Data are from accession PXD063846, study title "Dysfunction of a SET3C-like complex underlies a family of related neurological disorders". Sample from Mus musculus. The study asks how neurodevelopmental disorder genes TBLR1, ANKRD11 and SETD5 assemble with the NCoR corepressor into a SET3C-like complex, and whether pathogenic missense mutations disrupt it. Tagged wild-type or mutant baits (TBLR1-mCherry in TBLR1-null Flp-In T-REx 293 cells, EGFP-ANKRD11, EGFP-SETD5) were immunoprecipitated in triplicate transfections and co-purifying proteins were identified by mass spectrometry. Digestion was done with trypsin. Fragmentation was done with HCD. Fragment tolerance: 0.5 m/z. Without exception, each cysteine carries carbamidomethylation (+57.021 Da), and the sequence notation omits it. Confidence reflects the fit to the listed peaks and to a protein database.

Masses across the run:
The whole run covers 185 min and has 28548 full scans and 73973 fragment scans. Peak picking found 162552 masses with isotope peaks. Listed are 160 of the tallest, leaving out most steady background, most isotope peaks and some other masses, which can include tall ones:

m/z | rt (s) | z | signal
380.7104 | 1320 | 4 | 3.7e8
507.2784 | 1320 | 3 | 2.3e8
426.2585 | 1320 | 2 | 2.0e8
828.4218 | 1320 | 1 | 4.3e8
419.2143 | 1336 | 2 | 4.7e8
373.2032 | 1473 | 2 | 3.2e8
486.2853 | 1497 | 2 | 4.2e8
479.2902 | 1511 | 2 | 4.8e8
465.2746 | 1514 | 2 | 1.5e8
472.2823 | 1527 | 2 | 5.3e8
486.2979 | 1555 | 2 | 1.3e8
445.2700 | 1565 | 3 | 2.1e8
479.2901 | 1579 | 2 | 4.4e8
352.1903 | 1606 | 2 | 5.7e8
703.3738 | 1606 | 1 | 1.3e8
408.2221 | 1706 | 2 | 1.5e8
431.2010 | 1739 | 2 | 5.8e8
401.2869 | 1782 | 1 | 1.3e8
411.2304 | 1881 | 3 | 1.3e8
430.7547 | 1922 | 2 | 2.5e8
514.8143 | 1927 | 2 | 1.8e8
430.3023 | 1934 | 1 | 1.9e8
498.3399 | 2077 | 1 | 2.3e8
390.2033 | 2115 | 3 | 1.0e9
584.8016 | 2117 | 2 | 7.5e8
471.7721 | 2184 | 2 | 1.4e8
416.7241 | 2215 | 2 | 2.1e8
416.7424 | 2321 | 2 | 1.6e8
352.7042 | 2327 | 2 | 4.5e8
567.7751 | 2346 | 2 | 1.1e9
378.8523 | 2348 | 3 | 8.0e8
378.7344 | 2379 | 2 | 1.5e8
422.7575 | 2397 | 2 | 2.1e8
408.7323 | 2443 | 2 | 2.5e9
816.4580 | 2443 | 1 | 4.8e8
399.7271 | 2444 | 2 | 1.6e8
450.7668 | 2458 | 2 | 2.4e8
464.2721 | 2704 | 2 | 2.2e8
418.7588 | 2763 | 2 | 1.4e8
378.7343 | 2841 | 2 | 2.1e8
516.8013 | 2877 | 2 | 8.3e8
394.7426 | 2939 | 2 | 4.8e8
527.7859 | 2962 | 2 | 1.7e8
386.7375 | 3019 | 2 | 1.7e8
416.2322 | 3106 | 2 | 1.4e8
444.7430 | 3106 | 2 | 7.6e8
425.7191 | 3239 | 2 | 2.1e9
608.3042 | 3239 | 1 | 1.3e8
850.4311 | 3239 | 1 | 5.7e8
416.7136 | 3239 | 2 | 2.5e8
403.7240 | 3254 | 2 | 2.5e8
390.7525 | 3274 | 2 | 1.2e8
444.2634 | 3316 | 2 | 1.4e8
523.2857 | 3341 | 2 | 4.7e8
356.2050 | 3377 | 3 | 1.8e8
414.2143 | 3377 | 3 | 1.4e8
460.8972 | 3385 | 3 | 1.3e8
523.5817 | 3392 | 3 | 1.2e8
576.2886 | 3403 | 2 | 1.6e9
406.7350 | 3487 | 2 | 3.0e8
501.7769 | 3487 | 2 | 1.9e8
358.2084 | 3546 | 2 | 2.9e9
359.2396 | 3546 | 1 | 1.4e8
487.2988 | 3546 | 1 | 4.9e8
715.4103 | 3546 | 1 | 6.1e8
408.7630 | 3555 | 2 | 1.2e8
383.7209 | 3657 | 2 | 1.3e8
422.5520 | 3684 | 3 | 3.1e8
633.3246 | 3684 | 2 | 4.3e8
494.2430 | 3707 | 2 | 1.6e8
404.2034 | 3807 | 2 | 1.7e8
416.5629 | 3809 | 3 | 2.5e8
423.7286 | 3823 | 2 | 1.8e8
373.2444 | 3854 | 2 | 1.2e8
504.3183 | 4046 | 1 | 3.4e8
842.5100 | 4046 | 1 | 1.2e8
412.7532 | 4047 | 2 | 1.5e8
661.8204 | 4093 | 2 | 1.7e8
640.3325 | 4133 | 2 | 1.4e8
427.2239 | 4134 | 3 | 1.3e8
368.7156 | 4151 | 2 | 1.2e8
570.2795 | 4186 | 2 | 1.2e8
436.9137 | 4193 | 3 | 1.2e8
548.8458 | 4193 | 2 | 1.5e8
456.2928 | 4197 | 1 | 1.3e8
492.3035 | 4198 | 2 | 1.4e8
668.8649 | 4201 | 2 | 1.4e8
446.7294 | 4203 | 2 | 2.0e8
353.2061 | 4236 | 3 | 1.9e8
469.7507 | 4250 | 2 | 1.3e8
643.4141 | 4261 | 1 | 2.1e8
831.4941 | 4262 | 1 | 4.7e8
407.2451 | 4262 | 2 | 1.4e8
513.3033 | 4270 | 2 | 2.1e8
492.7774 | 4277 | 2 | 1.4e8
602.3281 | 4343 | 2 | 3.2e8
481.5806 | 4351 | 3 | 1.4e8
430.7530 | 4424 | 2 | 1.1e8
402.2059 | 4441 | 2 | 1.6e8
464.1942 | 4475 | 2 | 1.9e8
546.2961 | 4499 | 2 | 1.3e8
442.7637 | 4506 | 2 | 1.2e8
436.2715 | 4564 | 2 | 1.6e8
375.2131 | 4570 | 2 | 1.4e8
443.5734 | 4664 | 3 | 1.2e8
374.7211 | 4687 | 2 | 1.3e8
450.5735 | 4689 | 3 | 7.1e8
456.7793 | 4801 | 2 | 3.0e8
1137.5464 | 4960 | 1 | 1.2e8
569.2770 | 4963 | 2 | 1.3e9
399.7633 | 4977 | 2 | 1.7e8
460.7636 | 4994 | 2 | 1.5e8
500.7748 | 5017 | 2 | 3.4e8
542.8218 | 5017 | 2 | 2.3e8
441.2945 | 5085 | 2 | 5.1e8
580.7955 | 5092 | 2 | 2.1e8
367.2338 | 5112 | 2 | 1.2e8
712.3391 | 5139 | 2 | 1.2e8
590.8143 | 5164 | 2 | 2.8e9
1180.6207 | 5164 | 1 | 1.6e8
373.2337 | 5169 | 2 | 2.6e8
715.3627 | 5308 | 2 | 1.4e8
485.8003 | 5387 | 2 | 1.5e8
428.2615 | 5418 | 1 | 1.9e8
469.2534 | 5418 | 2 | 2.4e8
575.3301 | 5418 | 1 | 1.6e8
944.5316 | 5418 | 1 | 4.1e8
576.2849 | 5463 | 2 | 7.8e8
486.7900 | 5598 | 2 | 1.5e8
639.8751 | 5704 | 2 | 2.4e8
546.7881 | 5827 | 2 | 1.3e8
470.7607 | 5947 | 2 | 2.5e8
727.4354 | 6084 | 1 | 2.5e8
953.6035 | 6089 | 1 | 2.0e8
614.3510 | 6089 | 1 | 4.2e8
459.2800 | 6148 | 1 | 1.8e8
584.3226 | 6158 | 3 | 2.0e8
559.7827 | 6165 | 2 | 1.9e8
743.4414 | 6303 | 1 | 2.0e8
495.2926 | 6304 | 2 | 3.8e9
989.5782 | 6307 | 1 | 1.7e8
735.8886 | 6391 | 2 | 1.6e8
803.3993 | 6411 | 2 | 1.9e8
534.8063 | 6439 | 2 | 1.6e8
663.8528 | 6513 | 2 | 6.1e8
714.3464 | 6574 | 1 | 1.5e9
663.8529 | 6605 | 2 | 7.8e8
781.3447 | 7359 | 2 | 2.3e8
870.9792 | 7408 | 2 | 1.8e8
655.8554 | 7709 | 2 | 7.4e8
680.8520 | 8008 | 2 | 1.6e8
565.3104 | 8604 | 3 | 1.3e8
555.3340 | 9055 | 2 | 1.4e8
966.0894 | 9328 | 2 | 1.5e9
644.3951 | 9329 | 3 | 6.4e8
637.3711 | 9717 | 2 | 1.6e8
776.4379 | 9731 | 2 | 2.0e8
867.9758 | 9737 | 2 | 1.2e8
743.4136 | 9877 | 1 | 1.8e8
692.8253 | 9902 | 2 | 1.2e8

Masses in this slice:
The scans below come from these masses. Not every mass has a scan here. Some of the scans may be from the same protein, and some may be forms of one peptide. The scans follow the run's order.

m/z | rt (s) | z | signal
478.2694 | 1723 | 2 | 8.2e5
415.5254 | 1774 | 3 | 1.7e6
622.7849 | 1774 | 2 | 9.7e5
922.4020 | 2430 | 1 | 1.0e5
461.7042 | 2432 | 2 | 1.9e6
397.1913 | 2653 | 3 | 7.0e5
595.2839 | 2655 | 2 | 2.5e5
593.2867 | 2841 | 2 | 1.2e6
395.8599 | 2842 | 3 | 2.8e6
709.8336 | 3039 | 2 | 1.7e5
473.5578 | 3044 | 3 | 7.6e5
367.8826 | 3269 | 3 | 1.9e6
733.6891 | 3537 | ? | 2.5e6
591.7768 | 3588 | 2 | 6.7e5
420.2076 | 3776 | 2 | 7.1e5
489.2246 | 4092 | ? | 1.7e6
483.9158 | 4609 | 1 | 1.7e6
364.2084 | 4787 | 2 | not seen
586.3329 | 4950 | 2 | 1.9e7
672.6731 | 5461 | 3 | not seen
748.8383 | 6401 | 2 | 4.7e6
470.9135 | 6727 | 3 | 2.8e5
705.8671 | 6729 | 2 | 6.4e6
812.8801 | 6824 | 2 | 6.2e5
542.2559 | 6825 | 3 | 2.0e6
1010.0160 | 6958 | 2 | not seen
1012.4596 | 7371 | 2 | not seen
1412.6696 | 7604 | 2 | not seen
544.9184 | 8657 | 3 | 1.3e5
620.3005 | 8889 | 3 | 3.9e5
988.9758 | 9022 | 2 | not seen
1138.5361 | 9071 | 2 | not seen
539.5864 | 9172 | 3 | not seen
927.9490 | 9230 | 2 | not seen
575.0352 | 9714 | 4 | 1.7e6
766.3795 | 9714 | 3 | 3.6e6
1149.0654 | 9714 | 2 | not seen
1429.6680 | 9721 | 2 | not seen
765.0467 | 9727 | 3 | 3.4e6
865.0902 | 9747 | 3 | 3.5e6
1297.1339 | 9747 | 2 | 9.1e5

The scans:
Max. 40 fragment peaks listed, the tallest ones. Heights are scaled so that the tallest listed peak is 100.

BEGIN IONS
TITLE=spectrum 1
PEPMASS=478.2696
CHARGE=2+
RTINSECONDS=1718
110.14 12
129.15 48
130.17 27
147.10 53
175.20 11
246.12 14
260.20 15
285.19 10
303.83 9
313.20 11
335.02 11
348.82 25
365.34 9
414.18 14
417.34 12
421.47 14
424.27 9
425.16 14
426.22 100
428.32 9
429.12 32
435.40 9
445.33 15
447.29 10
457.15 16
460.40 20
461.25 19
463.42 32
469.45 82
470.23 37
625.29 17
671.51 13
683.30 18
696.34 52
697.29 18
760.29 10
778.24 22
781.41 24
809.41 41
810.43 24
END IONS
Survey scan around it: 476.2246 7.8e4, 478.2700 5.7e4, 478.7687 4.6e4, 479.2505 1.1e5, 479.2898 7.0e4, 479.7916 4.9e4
First choice: QRPENALK
Probability correct: 99%
Competing matches: none in contention
Ion assignments: 147.10 = y(1), 260.20 = y(2), 445.33 = y(4), 671.51 = y(6), 414.18 = y(7)^2, 285.19 = b(2), 625.29 = b(5), 696.34 = b(6), 348.82 = b(6)^2, 809.41 = b(7), 129.15 = y(1)-H2O, 781.41 = a(7), 313.20 = y(3)-H2O or b(5)^2, 469.45 = precursor-H2O^2, 697.29 = b(6)+i

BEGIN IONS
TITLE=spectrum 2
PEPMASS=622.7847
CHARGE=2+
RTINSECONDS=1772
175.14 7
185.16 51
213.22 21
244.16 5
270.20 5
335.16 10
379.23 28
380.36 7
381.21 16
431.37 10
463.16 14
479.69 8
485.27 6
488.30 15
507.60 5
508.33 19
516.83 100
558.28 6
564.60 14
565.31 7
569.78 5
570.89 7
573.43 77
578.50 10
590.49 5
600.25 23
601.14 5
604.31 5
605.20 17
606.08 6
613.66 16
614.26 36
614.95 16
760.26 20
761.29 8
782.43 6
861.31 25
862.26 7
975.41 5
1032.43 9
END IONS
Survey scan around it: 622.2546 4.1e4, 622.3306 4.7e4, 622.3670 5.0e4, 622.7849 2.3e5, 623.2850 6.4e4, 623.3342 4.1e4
First choice: VLGNTCHQCR
Probability correct: 99%
Competing matches: none in contention
Ion assignments: 175.14 = y(1), 335.16 = y(2), 463.16 = y(3), 600.25 = y(4), 760.26 = y(5), 861.31 = y(6), 431.37 = y(6)^2, 975.41 = y(7), 488.30 = y(7)^2, 1032.43 = y(8), 516.83 = y(8)^2, 573.43 = y(9)^2, 213.22 = b(2), 270.20 = b(3), 485.27 = b(5), 782.43 = b(7), 185.16 = a(2), 614.26 = precursor-H2O^2, 601.14 = y(4)+i, 761.29 = y(5)+i, 862.26 = y(6)+i

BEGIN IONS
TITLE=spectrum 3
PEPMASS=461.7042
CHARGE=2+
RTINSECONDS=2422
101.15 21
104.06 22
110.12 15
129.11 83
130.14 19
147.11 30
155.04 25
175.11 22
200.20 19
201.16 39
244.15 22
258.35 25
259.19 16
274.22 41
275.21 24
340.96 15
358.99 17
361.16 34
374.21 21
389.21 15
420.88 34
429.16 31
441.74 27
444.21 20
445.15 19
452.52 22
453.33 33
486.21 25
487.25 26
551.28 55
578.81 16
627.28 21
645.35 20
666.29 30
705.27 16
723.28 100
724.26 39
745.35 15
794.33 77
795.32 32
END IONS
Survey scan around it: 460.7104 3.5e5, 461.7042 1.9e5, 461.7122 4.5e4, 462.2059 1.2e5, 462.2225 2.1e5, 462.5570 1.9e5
First choice: GAAGDW[+3.9949]GER
Probability correct: 90%
Competing matches: none in contention
Ion assignments: 175.11 = y(1), 361.16 = y(3), 551.28 = y(4), 666.29 = y(5), 723.28 = y(6), 794.33 = y(7), 129.11 = b(2), 200.20 = b(3), 705.27 = y(6)-H2O, 101.15 = a(2), 452.52 = precursor-H2O^2, 724.26 = y(6)+i, 795.32 = y(7)+i

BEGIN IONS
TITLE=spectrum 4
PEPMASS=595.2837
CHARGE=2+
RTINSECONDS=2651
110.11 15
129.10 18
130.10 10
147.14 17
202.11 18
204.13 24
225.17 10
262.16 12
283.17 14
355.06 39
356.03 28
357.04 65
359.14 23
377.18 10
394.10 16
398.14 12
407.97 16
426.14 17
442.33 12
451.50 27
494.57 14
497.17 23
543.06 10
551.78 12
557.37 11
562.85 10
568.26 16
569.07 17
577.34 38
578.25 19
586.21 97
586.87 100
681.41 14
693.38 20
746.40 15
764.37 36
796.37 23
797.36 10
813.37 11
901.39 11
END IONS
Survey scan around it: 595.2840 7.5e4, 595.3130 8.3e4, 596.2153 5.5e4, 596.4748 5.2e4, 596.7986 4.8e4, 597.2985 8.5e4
First choice: SNSHAAIDW[+3.9949]GK
Probability correct: 90%
Competing matches: none in contention
Ion assignments: 147.14 = y(1), 204.13 = y(2), 394.10 = y(3), 693.38 = y(6), 764.37 = y(7), 901.39 = y(8), 451.50 = y(8)^2, 551.78 = y(10)^2, 202.11 = b(2), 426.14 = b(4), 497.17 = b(5), 568.26 = b(6), 681.41 = b(7), 796.37 = b(8), 129.10 = y(1)-H2O, 377.18 = y(3)-NH3, 746.40 = y(7)-H2O, 398.14 = a(4), 586.21 = precursor-H2O^2, 110.11 = immonium H, 797.36 = b(8)+i

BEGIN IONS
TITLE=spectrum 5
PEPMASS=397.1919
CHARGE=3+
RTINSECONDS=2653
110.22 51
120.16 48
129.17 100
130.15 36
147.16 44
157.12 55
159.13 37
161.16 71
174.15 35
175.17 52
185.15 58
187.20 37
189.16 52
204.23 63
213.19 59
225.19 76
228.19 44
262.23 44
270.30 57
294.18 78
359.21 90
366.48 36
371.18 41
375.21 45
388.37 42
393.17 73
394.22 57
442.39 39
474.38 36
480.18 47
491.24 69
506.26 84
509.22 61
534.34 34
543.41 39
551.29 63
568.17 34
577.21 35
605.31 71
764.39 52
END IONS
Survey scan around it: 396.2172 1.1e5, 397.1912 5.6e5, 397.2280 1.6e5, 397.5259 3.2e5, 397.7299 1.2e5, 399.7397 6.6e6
The same neutral mass as scan 4, in a different charge state and at about the same time. The peaks in common include scan 4's b(6), y(1), y(2) and y(7).
First choice: SNSHAAIDW[+3.9949]GK
Probability correct: 90%
Competing matches: none in contention
Ion assignments: 147.16 = y(1), 204.23 = y(2), 509.22 = y(4), 764.39 = y(7), 568.17 = b(6), 174.15 = a(2), 110.22 = immonium H

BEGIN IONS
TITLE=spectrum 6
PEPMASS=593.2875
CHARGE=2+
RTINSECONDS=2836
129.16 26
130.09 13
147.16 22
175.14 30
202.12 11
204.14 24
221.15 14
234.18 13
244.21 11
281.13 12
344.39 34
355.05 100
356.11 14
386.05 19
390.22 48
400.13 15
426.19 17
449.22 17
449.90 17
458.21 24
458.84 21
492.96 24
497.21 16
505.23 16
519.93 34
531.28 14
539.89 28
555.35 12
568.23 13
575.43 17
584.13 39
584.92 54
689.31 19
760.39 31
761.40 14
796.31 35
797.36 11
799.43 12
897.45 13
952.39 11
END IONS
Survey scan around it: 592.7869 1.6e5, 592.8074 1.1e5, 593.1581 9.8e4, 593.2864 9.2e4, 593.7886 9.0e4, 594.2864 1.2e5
Against scan 4, the neutral mass is about 3.99 Da lighter. Recurring here: scan 4's b(2), b(4), b(5), b(6), b(8), y(1) and y(2). Moved by the same mass, divided by the ion's charge: scan 4's y(3) to 390.22, y(6) to 689.31, y(7) to 760.39, y(8) to 897.45, y(8)^2 to 449.22.
First choice: SNSHAAIDWGK
Probability correct: 99%
Competing matches: none in contention
Ion assignments: 147.16 = y(1), 204.14 = y(2), 390.22 = y(3), 505.23 = y(4), 689.31 = y(6), 760.39 = y(7), 897.45 = y(8), 449.22 = y(8)^2, 492.96 = y(9)^2, 202.12 = b(2), 426.19 = b(4), 497.21 = b(5), 568.23 = b(6), 796.31 = b(8), 129.16 = y(1)-H2O, 584.13 = precursor-H2O^2, 761.40 = y(7)+i, 797.36 = b(8)+i

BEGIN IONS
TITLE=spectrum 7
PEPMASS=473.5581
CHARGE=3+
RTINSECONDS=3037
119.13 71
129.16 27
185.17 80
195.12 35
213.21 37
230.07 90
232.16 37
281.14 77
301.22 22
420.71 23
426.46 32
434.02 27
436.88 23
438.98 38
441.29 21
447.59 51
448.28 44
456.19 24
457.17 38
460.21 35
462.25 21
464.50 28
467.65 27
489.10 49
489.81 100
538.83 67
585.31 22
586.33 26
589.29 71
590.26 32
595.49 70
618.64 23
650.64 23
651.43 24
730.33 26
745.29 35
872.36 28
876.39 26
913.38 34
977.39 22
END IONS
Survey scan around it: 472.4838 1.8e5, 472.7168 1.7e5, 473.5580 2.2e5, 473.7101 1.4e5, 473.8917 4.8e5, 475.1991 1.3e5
First choice: TQLVTMCHM[+15.9949]GPK
Probability correct: 99%
Competing matches: none in contention
Ion assignments: 301.22 = y(3), 448.28 = y(4), 585.31 = y(5), 745.29 = y(6), 876.39 = y(7), 438.98 = y(7)^2, 977.39 = y(8), 489.10 = y(8)^2, 538.83 = y(9)^2, 595.49 = y(10)^2, 230.07 = b(2), 129.16 = y(1)-H2O, 586.33 = y(10)-H2O^2, 467.65 = precursor-H2O^3

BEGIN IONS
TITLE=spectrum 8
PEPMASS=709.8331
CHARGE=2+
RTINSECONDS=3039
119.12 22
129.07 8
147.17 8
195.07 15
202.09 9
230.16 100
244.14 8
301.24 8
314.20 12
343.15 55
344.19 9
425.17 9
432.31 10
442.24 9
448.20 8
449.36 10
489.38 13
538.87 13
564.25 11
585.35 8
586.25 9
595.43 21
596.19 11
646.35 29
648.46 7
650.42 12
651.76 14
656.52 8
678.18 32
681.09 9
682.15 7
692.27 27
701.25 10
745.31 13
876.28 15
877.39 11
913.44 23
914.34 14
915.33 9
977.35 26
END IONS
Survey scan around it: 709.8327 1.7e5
Same neutral mass as scan 7, at another charge and at about the same time. Recurring here: that scan's y(4), y(5), y(6), y(7), y(8), y(8)^2, y(9)^2 and y(10)^2.
First choice: TQLVTMCHM[+15.9949]GPK
Probability correct: 99%
Competing matches: none in contention
Ion assignments: 147.17 = y(1), 244.14 = y(2), 301.24 = y(3), 448.20 = y(4), 585.35 = y(5), 745.31 = y(6), 876.28 = y(7), 977.35 = y(8), 489.38 = y(8)^2, 538.87 = y(9)^2, 595.43 = y(10)^2, 230.16 = b(2), 343.15 = b(3), 442.24 = b(4), 129.07 = y(1)-H2O, 650.42 = y(11)-H2O^2, 425.17 = b(4)-NH3, 202.09 = a(2), 646.35 = a(6)

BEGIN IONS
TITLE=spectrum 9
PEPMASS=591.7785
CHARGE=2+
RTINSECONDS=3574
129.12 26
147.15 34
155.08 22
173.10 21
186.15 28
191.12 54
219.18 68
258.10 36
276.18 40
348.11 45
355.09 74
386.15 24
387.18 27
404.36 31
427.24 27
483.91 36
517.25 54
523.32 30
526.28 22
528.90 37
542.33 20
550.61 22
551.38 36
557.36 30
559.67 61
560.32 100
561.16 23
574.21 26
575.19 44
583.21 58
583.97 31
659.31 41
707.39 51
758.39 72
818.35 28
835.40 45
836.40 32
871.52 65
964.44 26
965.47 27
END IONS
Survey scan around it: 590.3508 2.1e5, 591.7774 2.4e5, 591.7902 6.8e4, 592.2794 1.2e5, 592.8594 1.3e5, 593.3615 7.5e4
First choice: M[+15.9949]AEQW[+3.9949]LQEK
Probability correct: 90%
Competing matches: none in contention
Ion assignments: 147.15 = y(1), 276.18 = y(2), 404.36 = y(3), 517.25 = y(4), 707.39 = y(5), 835.40 = y(6), 964.44 = y(7), 219.18 = b(2), 348.11 = b(3), 129.12 = y(1)-H2O, 386.15 = y(3)-H2O, 387.18 = y(3)-NH3, 818.35 = y(6)-NH3, 191.12 = a(2)

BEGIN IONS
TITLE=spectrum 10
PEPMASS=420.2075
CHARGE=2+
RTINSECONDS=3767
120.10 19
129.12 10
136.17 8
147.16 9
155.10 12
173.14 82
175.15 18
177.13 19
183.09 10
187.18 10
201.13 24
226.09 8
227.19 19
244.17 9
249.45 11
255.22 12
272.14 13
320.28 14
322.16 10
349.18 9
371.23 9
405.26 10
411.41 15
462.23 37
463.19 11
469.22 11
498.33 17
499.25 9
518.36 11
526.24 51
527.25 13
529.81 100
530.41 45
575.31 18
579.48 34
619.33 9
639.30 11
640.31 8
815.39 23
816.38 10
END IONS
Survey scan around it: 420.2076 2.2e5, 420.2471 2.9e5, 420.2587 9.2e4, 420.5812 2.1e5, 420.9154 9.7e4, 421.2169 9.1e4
First choice: EALGFM[+15.9949]R
Probability correct: 99%
Competing matches: none in contention
Ion assignments: 175.15 = y(1), 322.16 = y(2), 469.22 = y(3), 526.24 = y(4), 639.30 = y(5), 320.28 = y(5)^2, 201.13 = b(2), 371.23 = b(4), 518.36 = b(5), 226.09 = y(3)-H2O^2, 183.09 = b(2)-H2O, 173.14 = a(2), 411.41 = precursor-H2O^2, 120.10 = immonium F, 527.25 = y(4)+i

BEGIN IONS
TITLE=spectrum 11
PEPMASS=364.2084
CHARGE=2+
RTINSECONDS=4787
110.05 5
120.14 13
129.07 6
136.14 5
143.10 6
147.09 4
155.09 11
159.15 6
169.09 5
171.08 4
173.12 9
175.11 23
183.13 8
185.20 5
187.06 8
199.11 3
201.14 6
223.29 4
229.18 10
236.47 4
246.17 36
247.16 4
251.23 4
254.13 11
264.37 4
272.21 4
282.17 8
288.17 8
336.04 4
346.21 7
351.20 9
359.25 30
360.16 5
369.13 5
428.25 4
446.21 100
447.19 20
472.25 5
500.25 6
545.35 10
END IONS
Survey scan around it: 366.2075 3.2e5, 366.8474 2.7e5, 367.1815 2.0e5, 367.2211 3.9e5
First choice: [-17.0265]-QAVSLAR
Probability correct: 99%
Competing matches: none in contention
Ion assignments: 175.11 = y(1), 246.17 = y(2), 359.25 = y(3), 446.21 = y(4), 545.35 = y(5), 183.13 = b(2), 282.17 = b(3), 369.13 = b(4), 229.18 = y(2)-NH3, 428.25 = y(4)-H2O, 351.20 = b(4)-H2O, 155.09 = a(2), 254.13 = a(3), 360.16 = y(3)+i, 447.19 = y(4)+i

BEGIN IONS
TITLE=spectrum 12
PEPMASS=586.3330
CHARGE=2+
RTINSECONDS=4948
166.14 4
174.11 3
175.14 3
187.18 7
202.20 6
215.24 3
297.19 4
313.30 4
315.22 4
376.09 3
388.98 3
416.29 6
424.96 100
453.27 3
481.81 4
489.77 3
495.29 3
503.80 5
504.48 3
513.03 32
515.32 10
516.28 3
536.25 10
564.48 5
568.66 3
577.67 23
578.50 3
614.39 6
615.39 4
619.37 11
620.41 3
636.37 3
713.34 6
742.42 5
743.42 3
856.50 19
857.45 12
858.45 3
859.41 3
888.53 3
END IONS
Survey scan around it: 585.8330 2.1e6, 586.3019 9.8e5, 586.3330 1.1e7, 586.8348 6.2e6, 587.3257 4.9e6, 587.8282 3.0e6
First choice: VDPLQPPHLR
Probability correct: 40%
Competing matches: none in contention
Ion assignments: 619.37 = y(5), 424.96 = y(3) or b(4), 620.41 = y(5)+i

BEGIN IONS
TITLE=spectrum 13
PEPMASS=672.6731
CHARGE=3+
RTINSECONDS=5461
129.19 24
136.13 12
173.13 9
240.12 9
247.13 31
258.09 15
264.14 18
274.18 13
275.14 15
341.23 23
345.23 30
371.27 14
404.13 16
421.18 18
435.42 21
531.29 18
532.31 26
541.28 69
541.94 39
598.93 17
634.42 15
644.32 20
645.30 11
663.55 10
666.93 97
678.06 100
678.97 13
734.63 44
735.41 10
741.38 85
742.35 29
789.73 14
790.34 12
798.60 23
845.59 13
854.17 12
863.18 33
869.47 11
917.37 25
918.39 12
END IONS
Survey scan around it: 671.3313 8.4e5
First choice: QYEQISADPDKPLADGIR
Probability correct: 99%
Competing matches: none in contention
Ion assignments: 345.23 = y(3), 173.13 = y(3)^2, 531.29 = y(5), 741.38 = y(7), 371.27 = y(7)^2, 869.47 = y(8), 435.42 = y(8)^2, 541.28 = y(10)^2, 598.93 = y(11)^2, 634.42 = y(12)^2, 678.06 = y(13)^2, 734.63 = y(14)^2, 798.60 = y(15)^2, 863.18 = y(16)^2, 421.18 = b(3), 274.18 = b(2)-H2O, 404.13 = b(3)-NH3, 917.37 = b(8)-H2O, 264.14 = a(2), 275.14 = b(2)-NH3 or b(4)^2, 644.32 = y(6) or b(5)-H2O, 666.93 = precursor-H2O^3, 136.13 = immonium Y, 742.35 = y(7)+i

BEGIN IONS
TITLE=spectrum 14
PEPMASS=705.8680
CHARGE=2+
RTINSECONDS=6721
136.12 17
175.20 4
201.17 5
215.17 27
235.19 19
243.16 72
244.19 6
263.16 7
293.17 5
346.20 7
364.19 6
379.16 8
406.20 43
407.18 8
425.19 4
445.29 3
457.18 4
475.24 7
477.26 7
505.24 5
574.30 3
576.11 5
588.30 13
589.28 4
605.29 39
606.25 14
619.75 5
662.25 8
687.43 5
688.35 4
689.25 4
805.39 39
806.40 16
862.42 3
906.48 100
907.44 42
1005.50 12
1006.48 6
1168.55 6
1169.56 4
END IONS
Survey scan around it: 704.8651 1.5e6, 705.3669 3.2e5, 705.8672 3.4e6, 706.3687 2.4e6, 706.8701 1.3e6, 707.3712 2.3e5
First choice: IEYVTVTPEGFR
Probability correct: 99%
Competing matches: none in contention
Ion assignments: 175.20 = y(1), 379.16 = y(3), 605.29 = y(5), 805.39 = y(7), 906.48 = y(8), 1005.50 = y(9), 1168.55 = y(10), 243.16 = b(2), 406.20 = b(3), 505.24 = b(4), 606.25 = b(5), 687.43 = b(6)-H2O, 215.17 = a(2), 477.26 = a(4), 588.30 = b(5)-H2O or y(5)-NH3, 136.12 = immonium Y, 407.18 = b(3)+i, 907.44 = y(8)+i, 1006.48 = y(9)+i, 1169.56 = y(10)+i

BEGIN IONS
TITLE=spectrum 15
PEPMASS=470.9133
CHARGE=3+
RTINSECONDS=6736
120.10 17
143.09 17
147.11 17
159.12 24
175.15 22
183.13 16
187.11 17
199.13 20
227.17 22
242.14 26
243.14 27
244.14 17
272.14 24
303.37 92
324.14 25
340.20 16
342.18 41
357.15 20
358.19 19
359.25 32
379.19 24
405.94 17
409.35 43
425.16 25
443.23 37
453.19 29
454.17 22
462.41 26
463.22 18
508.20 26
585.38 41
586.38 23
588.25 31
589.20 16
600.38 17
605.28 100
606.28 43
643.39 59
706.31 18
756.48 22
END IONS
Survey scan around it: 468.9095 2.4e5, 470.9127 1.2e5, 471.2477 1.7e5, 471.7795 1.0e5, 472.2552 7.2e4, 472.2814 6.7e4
Same neutral mass as scan 14, at another charge and at about the same time. Recurring here: that scan's b(2), y(1), y(3) and y(5).
First choice: IEYVTVTPEGFR
Probability correct: 99%
Competing matches: none in contention
Ion assignments: 175.15 = y(1), 379.19 = y(3), 508.20 = y(4), 605.28 = y(5), 303.37 = y(5)^2, 706.31 = y(6), 243.14 = b(2), 443.23 = b(8)-H2O^2, 588.25 = b(5)-H2O or y(5)-NH3, 120.10 = immonium F

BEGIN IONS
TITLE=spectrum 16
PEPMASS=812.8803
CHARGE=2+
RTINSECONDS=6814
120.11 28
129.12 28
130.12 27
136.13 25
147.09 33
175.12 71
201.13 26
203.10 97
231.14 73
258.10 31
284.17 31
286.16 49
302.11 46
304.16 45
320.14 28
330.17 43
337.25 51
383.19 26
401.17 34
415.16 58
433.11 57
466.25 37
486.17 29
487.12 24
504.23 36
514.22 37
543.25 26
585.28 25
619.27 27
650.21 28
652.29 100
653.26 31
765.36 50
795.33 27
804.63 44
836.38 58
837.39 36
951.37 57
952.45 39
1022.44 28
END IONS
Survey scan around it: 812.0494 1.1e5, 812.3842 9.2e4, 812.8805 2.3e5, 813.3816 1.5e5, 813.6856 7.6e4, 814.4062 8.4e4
First choice: MATEVAADALGEEW[+3.9949]K
Probability correct: 90%
Competing matches: none in contention
Ion assignments: 147.09 = y(1), 337.25 = y(2), 466.25 = y(3), 652.29 = y(5), 765.36 = y(6), 836.38 = y(7), 951.37 = y(8), 1022.44 = y(9), 203.10 = b(2), 304.16 = b(3), 433.11 = b(4), 129.12 = y(1)-H2O, 320.14 = y(2)-NH3, 286.16 = b(3)-H2O, 415.16 = b(4)-H2O, 514.22 = b(5)-H2O, 585.28 = b(6)-H2O, 175.12 = a(2), 504.23 = a(5), 653.26 = y(5)+i, 837.39 = y(7)+i, 952.45 = y(8)+i

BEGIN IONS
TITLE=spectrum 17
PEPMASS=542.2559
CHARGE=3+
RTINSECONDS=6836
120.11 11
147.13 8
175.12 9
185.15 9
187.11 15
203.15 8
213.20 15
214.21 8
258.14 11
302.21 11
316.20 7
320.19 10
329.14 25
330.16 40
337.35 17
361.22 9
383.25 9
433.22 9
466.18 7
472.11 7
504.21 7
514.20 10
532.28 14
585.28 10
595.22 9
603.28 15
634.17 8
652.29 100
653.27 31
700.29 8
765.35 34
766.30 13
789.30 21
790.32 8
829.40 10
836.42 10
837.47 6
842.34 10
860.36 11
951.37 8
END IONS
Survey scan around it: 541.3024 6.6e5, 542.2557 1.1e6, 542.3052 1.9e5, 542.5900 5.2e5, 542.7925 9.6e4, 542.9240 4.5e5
Same neutral mass as scan 16, at another charge and at about the same time. The peaks in common include scan 16's b(2), b(4), y(1), y(3), y(5), y(6), y(7) and y(8).
First choice: MATEVAADALGEEW[+3.9949]K
Probability correct: 90%
Competing matches: none in contention
Ion assignments: 147.13 = y(1), 466.18 = y(3), 595.22 = y(4), 652.29 = y(5), 765.35 = y(6), 383.25 = y(6)^2, 836.42 = y(7), 951.37 = y(8), 203.15 = b(2), 433.22 = b(4), 532.28 = b(5), 603.28 = b(6), 302.21 = b(6)^2, 789.30 = b(8), 860.36 = b(9), 320.19 = y(2)-NH3, 634.17 = y(5)-H2O, 185.15 = b(2)-H2O, 514.20 = b(5)-H2O, 585.28 = b(6)-H2O, 842.34 = b(9)-H2O, 175.12 = a(2), 504.21 = a(5), 653.27 = y(5)+i, 766.30 = y(6)+i, 790.32 = b(8)+i, 837.47 = y(7)+i

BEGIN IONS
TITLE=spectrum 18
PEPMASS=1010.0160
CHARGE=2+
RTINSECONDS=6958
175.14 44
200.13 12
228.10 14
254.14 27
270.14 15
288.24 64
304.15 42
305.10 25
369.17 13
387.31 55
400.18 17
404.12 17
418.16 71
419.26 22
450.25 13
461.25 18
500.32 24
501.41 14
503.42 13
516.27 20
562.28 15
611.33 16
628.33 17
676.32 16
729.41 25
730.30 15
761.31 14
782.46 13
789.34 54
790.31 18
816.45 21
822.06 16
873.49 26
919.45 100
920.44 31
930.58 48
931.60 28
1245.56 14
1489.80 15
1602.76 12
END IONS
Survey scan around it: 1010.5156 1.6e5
First choice: IW[+3.9949]NLNENSNGGSTQLVLR
Probability correct: 90%
Competing matches: none in contention
Ion assignments: 175.14 = y(1), 288.24 = y(2), 387.31 = y(3), 500.32 = y(4), 729.41 = y(6), 816.45 = y(7), 873.49 = y(8), 930.58 = y(9), 1245.56 = y(12), 304.15 = b(2), 418.16 = b(3), 270.14 = y(2)-H2O, 369.17 = y(3)-H2O, 611.33 = y(5)-NH3, 400.18 = b(3)-H2O, 503.42 = a(4), 628.33 = b(5)-NH3 or y(5), 419.26 = b(3)+i, 730.30 = y(6)+i, 931.60 = y(9)+i

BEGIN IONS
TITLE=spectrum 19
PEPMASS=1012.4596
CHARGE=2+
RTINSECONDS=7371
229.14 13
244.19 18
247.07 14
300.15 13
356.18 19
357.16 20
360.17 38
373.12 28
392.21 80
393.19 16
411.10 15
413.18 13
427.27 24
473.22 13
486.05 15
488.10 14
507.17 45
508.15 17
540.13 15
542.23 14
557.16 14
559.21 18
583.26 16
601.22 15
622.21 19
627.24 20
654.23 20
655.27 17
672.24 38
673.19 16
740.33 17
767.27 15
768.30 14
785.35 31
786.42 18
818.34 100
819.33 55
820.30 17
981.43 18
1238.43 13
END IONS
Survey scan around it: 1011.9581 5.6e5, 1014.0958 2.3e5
First choice: unassigned

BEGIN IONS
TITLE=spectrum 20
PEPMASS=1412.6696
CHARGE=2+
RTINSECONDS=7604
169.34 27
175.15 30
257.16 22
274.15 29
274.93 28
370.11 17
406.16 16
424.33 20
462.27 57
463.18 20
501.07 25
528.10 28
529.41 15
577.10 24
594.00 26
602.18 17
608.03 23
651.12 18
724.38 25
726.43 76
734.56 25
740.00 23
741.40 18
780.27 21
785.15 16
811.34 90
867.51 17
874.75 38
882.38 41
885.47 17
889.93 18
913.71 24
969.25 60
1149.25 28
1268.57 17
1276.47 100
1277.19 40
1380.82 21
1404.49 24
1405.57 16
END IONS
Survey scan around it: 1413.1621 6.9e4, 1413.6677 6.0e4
First choice: WSPTGPATSNPNSNIM[+15.9949]LASASFDSTVR
Probability correct: 90%
Competing matches: none in contention
Ion assignments: 175.15 = y(1), 462.27 = y(4), 577.10 = y(5), 724.38 = y(6), 811.34 = y(7), 882.38 = y(8), 969.25 = y(9), 913.71 = y(17)^2, 1276.47 = y(25)^2, 529.41 = b(5), 885.47 = b(9), 257.16 = y(2)-NH3, 780.27 = b(8)-H2O, 867.51 = b(9)-H2O, 501.07 = a(5), 274.15 = y(2) or b(2), 1404.49 = precursor-NH3^2, 463.18 = y(4)+i

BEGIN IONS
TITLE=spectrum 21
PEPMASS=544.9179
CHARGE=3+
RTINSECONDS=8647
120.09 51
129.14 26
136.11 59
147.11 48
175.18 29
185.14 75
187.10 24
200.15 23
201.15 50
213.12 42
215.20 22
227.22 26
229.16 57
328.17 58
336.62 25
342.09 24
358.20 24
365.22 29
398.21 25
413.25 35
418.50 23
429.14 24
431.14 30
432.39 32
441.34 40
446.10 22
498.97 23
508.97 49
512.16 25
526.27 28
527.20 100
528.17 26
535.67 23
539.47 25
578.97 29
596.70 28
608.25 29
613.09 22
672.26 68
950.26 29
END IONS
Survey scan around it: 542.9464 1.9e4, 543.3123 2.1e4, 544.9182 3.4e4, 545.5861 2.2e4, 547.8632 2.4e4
First choice: VLDILEDYCM[+15.9949]W[+3.9949]R
Probability correct: 90%
Competing matches: none in contention
Ion assignments: 175.18 = y(1), 365.22 = y(2), 512.16 = y(3), 672.26 = y(4), 336.62 = y(4)^2, 950.26 = y(6), 596.70 = y(8)^2, 213.12 = b(2), 328.17 = b(3), 441.34 = b(4), 342.09 = b(6)^2, 185.14 = a(2), 136.11 = immonium Y

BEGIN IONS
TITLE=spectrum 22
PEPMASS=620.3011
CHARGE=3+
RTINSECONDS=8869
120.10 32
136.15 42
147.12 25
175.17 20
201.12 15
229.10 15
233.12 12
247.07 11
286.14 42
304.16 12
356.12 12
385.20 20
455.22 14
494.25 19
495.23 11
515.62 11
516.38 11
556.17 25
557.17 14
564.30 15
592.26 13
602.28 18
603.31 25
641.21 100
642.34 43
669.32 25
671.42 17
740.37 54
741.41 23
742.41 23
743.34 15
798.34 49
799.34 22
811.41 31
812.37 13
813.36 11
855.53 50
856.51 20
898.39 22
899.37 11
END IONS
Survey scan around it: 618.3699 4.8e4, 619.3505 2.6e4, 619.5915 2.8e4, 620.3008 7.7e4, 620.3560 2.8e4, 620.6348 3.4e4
First choice: TPEEVIEYSAVFW[+3.9949]ER
Probability correct: 90%
Competing matches: none in contention
Ion assignments: 175.17 = y(1), 304.16 = y(2), 494.25 = y(3), 641.21 = y(4), 740.37 = y(5), 811.41 = y(6), 898.39 = y(7), 556.17 = b(5), 669.32 = b(6), 798.34 = b(7), 286.14 = y(2)-H2O, 120.10 = immonium F, 136.15 = immonium Y, 642.34 = y(4)+i, 741.41 = y(5)+i, 799.34 = b(7)+i, 812.37 = y(6)+i, 899.37 = y(7)+i

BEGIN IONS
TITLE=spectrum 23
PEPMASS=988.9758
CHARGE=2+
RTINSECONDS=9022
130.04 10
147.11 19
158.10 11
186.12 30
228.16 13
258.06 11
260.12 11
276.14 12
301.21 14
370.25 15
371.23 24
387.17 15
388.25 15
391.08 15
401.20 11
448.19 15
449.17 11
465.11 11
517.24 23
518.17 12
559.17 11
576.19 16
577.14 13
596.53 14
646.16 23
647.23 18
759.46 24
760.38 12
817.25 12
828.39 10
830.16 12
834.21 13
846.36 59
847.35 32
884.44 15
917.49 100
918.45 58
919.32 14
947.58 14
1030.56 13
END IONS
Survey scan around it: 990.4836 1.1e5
First choice: NADM[+15.9949]QEELIASLEEQLK
Probability correct: 99%
Competing matches: none in contention
Ion assignments: 147.11 = y(1), 260.12 = y(2), 388.25 = y(3), 517.24 = y(4), 759.46 = y(6), 846.36 = y(7), 917.49 = y(8), 1030.56 = y(9), 186.12 = b(2), 301.21 = b(3), 448.19 = b(4), 576.19 = b(5), 834.21 = b(7), 130.04 = y(1)-NH3, 370.25 = y(3)-H2O, 371.23 = y(3)-NH3, 559.17 = b(5)-NH3, 817.25 = b(7)-NH3, 158.10 = a(2), 760.38 = y(6)+i, 847.35 = y(7)+i, 918.45 = y(8)+i

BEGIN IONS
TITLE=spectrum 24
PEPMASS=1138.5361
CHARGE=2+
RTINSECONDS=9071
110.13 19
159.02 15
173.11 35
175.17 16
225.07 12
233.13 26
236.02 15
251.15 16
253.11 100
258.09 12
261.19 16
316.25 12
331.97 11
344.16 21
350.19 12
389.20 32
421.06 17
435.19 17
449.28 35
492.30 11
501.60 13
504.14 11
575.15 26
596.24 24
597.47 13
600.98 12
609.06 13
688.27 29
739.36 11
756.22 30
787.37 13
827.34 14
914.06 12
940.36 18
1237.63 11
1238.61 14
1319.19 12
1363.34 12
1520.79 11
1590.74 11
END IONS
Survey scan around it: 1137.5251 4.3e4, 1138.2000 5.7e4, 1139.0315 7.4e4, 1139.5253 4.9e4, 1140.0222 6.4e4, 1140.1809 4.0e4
First choice: DHPVFCALVN[+0.9840]GEGEVTDFLR
Probability correct: 75%
Competing matches: none in contention
Ion assignments: 175.17 = y(1), 435.19 = y(3), 1237.63 = y(11), 1520.79 = y(14), 253.11 = b(2), 350.19 = b(3), 449.28 = b(4), 596.24 = b(5), 756.22 = b(6), 827.34 = b(7), 940.36 = b(8), 331.97 = b(3)-H2O, 225.07 = a(2), 421.06 = a(4), 110.13 = immonium H

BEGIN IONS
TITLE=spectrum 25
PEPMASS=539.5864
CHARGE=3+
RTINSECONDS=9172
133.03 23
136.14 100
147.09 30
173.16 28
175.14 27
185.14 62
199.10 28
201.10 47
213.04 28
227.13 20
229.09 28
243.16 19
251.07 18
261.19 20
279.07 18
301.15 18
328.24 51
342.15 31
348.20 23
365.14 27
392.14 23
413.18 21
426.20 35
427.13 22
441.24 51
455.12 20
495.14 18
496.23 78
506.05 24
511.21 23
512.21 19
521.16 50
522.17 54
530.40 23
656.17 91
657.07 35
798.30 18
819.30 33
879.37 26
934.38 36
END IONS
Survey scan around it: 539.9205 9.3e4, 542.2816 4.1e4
Relative to scan 21, this peptide measures about 15.99 Da lighter. The peaks in common include scan 21's b(2), b(3), b(4), b(6)^2, y(1) and y(2). Moved by the same mass: scan 21's y(3) to 496.23, y(4) to 656.17, y(6) to 934.38.
First choice: VLDILEDYCMW[+3.9949]R
Probability correct: 90%
Competing matches: none in contention
Ion assignments: 175.14 = y(1), 365.14 = y(2), 496.23 = y(3), 656.17 = y(4), 819.30 = y(5), 934.38 = y(6), 213.04 = b(2), 328.24 = b(3), 441.24 = b(4), 342.15 = b(6)^2, 798.30 = b(7), 348.20 = y(2)-NH3, 185.14 = a(2), 136.14 = immonium Y, 657.07 = y(4)+i

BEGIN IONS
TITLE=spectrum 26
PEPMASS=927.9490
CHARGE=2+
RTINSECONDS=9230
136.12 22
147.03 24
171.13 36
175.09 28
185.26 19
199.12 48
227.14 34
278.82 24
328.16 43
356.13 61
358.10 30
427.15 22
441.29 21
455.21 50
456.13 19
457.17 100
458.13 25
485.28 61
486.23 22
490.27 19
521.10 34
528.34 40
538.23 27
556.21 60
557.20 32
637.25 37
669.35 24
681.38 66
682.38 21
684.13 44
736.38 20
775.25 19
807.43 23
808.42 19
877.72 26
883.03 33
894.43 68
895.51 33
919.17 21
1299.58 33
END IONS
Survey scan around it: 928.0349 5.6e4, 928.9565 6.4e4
Relative to scan 22, this peptide measures about 4.00 Da lighter. Shared peaks include that scan's b(5), b(6) and y(1). Moved by the same mass: scan 22's y(3) to 490.27, y(4) to 637.25, y(5) to 736.38, y(6) to 807.43, y(7) to 894.43.
First choice: TPEEVIEYSAVFWER
Probability correct: 99%
Competing matches: none in contention
Ion assignments: 175.09 = y(1), 490.27 = y(3), 637.25 = y(4), 736.38 = y(5), 807.43 = y(6), 894.43 = y(7), 1299.58 = y(10), 877.72 = y(14)^2, 199.12 = b(2), 328.16 = b(3), 457.17 = b(4), 556.21 = b(5), 669.35 = b(6), 538.23 = b(5)-H2O, 171.13 = a(2), 919.17 = precursor-H2O^2, 136.12 = immonium Y, 458.13 = b(4)+i, 895.51 = y(7)+i

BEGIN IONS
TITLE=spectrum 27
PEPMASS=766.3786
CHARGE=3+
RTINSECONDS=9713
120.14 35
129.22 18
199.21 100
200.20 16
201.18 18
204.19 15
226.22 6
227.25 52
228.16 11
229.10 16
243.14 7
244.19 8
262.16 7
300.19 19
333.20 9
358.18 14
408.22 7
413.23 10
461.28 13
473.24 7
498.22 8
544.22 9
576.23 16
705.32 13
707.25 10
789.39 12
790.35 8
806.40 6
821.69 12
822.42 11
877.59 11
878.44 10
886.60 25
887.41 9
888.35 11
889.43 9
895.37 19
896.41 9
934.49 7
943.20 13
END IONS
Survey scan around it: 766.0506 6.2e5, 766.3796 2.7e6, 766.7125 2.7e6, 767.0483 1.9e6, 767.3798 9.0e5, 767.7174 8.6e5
First choice: ILADLEDYLNELW[+3.9949]EDKEGK
Probability correct: 90%
Competing matches: none in contention
Ion assignments: 204.19 = y(2), 333.20 = y(3), 461.28 = y(4), 576.23 = y(5), 705.32 = y(6), 895.37 = y(7), 821.69 = y(13)^2, 886.60 = y(14)^2, 943.20 = y(15)^2, 227.25 = b(2), 413.23 = b(4), 877.59 = y(14)-H2O^2, 199.21 = a(2), 896.41 = y(7)+i

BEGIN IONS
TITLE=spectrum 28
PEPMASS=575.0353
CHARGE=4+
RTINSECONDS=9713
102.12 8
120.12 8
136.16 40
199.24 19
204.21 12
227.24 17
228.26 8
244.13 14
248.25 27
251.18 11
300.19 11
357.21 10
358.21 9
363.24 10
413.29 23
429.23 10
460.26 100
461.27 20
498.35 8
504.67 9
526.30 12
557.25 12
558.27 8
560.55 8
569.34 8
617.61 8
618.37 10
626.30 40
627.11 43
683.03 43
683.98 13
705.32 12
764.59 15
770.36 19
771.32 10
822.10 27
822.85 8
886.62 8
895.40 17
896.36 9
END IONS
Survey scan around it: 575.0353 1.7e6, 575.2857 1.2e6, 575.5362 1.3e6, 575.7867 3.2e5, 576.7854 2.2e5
Same neutral mass as scan 27, at another charge and at about the same time. Recurring here: that scan's b(2), b(4), y(2), y(4), y(6), y(7), y(13)^2 and y(14)^2.
First choice: ILADLEDYLNELW[+3.9949]EDKEGK
Probability correct: 90%
Competing matches: none in contention
Ion assignments: 204.21 = y(2), 461.27 = y(4), 705.32 = y(6), 895.40 = y(7), 569.34 = y(9)^2, 626.30 = y(10)^2, 683.03 = y(11)^2, 764.59 = y(12)^2, 822.10 = y(13)^2, 886.62 = y(14)^2, 227.24 = b(2), 413.29 = b(4), 526.30 = b(5), 770.36 = b(7), 199.24 = a(2), 498.35 = a(5), 136.16 = immonium Y, 771.32 = b(7)+i, 896.36 = y(7)+i

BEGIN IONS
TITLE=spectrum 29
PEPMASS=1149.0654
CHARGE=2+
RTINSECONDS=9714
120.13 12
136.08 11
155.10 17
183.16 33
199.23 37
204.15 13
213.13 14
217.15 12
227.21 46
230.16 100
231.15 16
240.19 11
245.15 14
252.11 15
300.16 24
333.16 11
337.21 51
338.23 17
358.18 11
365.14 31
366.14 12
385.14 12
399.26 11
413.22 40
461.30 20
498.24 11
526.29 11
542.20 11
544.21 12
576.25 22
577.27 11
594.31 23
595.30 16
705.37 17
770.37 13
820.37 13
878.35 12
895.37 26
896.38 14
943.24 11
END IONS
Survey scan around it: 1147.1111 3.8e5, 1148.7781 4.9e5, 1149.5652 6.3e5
The same neutral mass as scan 27, in a different charge state and at about the same time. Recurring here: that scan's b(4), y(2), y(3), y(4), y(5), y(6), y(7) and y(15)^2.
First choice: ILADLEDYLNELW[+3.9949]EDKEGK
Probability correct: 90%
Competing matches: none in contention
Ion assignments: 204.15 = y(2), 333.16 = y(3), 461.30 = y(4), 576.25 = y(5), 705.37 = y(6), 895.37 = y(7), 943.24 = y(15)^2, 227.21 = b(2), 413.22 = b(4), 526.29 = b(5), 770.37 = b(7), 878.35 = y(7)-NH3, 199.23 = a(2), 498.24 = a(5), 136.08 = immonium Y, 577.27 = y(5)+i, 896.38 = y(7)+i

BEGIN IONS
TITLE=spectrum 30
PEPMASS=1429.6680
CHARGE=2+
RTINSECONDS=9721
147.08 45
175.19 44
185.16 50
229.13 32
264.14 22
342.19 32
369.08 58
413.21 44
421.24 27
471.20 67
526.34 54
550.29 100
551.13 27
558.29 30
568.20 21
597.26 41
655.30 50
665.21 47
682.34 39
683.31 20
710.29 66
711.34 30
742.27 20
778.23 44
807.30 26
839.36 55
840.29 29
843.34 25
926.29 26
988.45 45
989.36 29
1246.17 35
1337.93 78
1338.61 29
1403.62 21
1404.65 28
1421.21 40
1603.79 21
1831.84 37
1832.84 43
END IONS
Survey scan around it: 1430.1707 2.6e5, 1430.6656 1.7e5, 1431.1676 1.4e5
First choice: PSPSPMIESTPMSIAGDATPLLDEMDR
Probability correct: 99%
Competing matches: none in contention
Ion assignments: 175.19 = y(1), 421.24 = y(3), 550.29 = y(4), 665.21 = y(5), 778.23 = y(6), 988.45 = y(8), 1403.62 = y(13), 1603.79 = y(15), 1831.84 = y(17), 1337.93 = y(25)^2, 185.16 = b(2), 369.08 = b(4), 597.26 = b(6), 710.29 = b(7), 839.36 = b(8), 926.29 = b(9), 264.14 = b(3)-H2O, 682.34 = a(7), 551.13 = y(4)+i, 711.34 = b(7)+i, 840.29 = b(8)+i, 989.36 = y(8)+i, 1832.84 = y(17)+i

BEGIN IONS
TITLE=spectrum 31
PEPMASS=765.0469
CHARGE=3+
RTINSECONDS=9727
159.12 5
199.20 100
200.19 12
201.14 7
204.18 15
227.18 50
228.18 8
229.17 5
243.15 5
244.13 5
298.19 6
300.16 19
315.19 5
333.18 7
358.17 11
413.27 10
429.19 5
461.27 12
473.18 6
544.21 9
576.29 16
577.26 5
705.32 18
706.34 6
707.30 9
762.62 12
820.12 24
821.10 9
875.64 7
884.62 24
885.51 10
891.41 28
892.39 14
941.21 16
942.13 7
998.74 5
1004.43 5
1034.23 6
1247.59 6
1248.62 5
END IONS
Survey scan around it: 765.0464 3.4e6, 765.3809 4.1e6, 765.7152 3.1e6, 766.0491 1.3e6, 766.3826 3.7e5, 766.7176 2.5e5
Against scan 28, this peptide measures about 3.99 Da lighter. Shared peaks include scan 28's b(2), b(4), y(2), y(4) and y(6). Shifted by that mass, divided by the ion's charge: that scan's y(7) to 891.41, y(12)^2 to 762.62, y(13)^2 to 820.12, y(14)^2 to 884.62.
First choice: ILADLEDYLNELWEDKEGK
Probability correct: 99%
Competing matches: none in contention
Ion assignments: 204.18 = y(2), 333.18 = y(3), 461.27 = y(4), 576.29 = y(5), 705.32 = y(6), 891.41 = y(7), 1004.43 = y(8), 1247.59 = y(10), 762.62 = y(12)^2, 820.12 = y(13)^2, 884.62 = y(14)^2, 941.21 = y(15)^2, 998.74 = y(16)^2, 1034.23 = y(17)^2, 227.18 = b(2), 298.19 = b(3), 413.27 = b(4), 315.19 = y(3)-H2O, 875.64 = y(14)-H2O^2, 199.20 = a(2), 159.12 = immonium W, 577.26 = y(5)+i, 706.34 = y(6)+i, 892.39 = y(7)+i, 1248.62 = y(10)+i

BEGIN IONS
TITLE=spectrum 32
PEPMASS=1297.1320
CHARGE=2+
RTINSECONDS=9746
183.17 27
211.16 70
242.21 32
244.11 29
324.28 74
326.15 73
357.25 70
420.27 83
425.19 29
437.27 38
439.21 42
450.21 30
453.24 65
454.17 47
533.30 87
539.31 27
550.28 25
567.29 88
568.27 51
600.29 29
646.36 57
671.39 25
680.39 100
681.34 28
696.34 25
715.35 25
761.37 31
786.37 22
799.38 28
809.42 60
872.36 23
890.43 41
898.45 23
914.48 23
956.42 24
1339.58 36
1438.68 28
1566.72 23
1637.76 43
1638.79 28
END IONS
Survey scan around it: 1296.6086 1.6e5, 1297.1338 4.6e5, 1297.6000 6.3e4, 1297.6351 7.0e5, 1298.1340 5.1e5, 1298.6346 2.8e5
First choice: IQDPLIEFAQVCSSDEDILCLK
Probability correct: 99%
Competing matches: none in contention
Ion assignments: 420.27 = y(3), 533.30 = y(4), 646.36 = y(5), 761.37 = y(6), 890.43 = y(7), 1339.58 = y(11), 1438.68 = y(12), 1566.72 = y(13), 1637.76 = y(14), 357.25 = b(3), 567.29 = b(5), 680.39 = b(6), 809.42 = b(7), 956.42 = b(8), 872.36 = y(7)-H2O, 437.27 = b(4)-NH3, 550.28 = b(5)-NH3, 539.31 = a(5), 242.21 = b(2) or y(2)-H2O, 681.34 = b(6)+i, 1638.79 = y(14)+i

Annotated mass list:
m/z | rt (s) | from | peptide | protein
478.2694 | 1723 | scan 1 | QRPENALK | -
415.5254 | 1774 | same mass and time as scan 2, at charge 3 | VLGNTCHQCR | -
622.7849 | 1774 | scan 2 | VLGNTCHQCR | -
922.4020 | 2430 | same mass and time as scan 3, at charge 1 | GAAGDW[+3.9949]GER | -
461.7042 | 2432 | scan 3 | GAAGDW[+3.9949]GER | -
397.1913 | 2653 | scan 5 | SNSHAAIDW[+3.9949]GK | Supt6h
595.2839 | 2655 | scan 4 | SNSHAAIDW[+3.9949]GK | Supt6h
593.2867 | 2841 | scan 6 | SNSHAAIDWGK | Supt6h
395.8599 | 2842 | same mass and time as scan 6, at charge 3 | SNSHAAIDWGK | Supt6h
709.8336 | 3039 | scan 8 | TQLVTMCHM[+15.9949]GPK | Supt6h
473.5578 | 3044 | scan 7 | TQLVTMCHM[+15.9949]GPK | Supt6h
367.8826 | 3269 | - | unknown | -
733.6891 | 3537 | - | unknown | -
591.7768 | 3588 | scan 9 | M[+15.9949]AEQW[+3.9949]LQEK | Supt6h
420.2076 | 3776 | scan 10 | EALGFM[+15.9949]R | Supt6h
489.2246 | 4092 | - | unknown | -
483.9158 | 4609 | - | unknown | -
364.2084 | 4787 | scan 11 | [-17.0265]-QAVSLAR | Supt6h
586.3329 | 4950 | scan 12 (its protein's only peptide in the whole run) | VDPLQPPHLR (only a guess) | Uncharacterized protein (Q8BPS9), if the peptide is right (rests on one peptide)
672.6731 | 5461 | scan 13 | QYEQISADPDKPLADGIR | Supt6h
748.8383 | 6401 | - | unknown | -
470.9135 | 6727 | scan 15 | IEYVTVTPEGFR | Supt6h
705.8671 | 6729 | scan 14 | IEYVTVTPEGFR | Supt6h
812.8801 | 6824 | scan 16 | MATEVAADALGEEW[+3.9949]K | Rps6
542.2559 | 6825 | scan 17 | MATEVAADALGEEW[+3.9949]K | Rps6
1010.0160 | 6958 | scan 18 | IW[+3.9949]NLNENSNGGSTQLVLR | Tbl1x
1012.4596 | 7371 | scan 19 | unknown | -
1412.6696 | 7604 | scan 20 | WSPTGPATSNPNSNIM[+15.9949]LASASFDSTVR | Tbl1x
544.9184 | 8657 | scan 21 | VLDILEDYCM[+15.9949]W[+3.9949]R | Smarca5
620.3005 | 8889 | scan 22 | TPEEVIEYSAVFW[+3.9949]ER | Smarca5
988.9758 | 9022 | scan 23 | NADM[+15.9949]QEELIASLEEQLK | -
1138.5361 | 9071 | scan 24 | DHPVFCALVN[+0.9840]GEGEVTDFLR (uncertain) | Supt6h, if the peptide is right
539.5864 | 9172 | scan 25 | VLDILEDYCMW[+3.9949]R | Smarca5
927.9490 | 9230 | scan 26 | TPEEVIEYSAVFWER | Smarca5
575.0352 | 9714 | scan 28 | ILADLEDYLNELW[+3.9949]EDKEGK | -
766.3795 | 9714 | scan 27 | ILADLEDYLNELW[+3.9949]EDKEGK | -
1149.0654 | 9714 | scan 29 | ILADLEDYLNELW[+3.9949]EDKEGK | -
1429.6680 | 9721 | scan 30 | PSPSPMIESTPMSIAGDATPLLDEMDR | Supt6h
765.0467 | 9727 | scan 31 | ILADLEDYLNELWEDKEGK | -
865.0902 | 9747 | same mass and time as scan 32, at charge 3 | IQDPLIEFAQVCSSDEDILCLK | Supt6h
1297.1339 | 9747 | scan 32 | IQDPLIEFAQVCSSDEDILCLK | Supt6h

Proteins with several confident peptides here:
- Scans 4, 5, 6, 7, 8, 9, 10, 11, 13, 14, 15, 30 and 32: 9 peptides of Transcription elongation factor SPT6 (Supt6h, Q62383). These scans cover residues 361-367, 424-441, 912-918, 920-941, 1015-1026, 1484-1495, 1666-1685 and 1700-1726 of its 1726 residues. Scan 24 may belong here too.
- Scans 18 and 20: 2 peptides of F-box-like/WD repeat-containing protein TBL1X (Tbl1x, Q9QXE7). These scans cover residues 208-225 and 412-438 of its 527 residues.
- Scans 21, 22, 25 and 26: 2 peptides of SWI/SNF-related matrix-associated actin-dependent regulator of chromatin subfamily A member 5 (Smarca5, Q91ZW3). These scans cover residues 510-521 and 875-889 of its 1051 residues.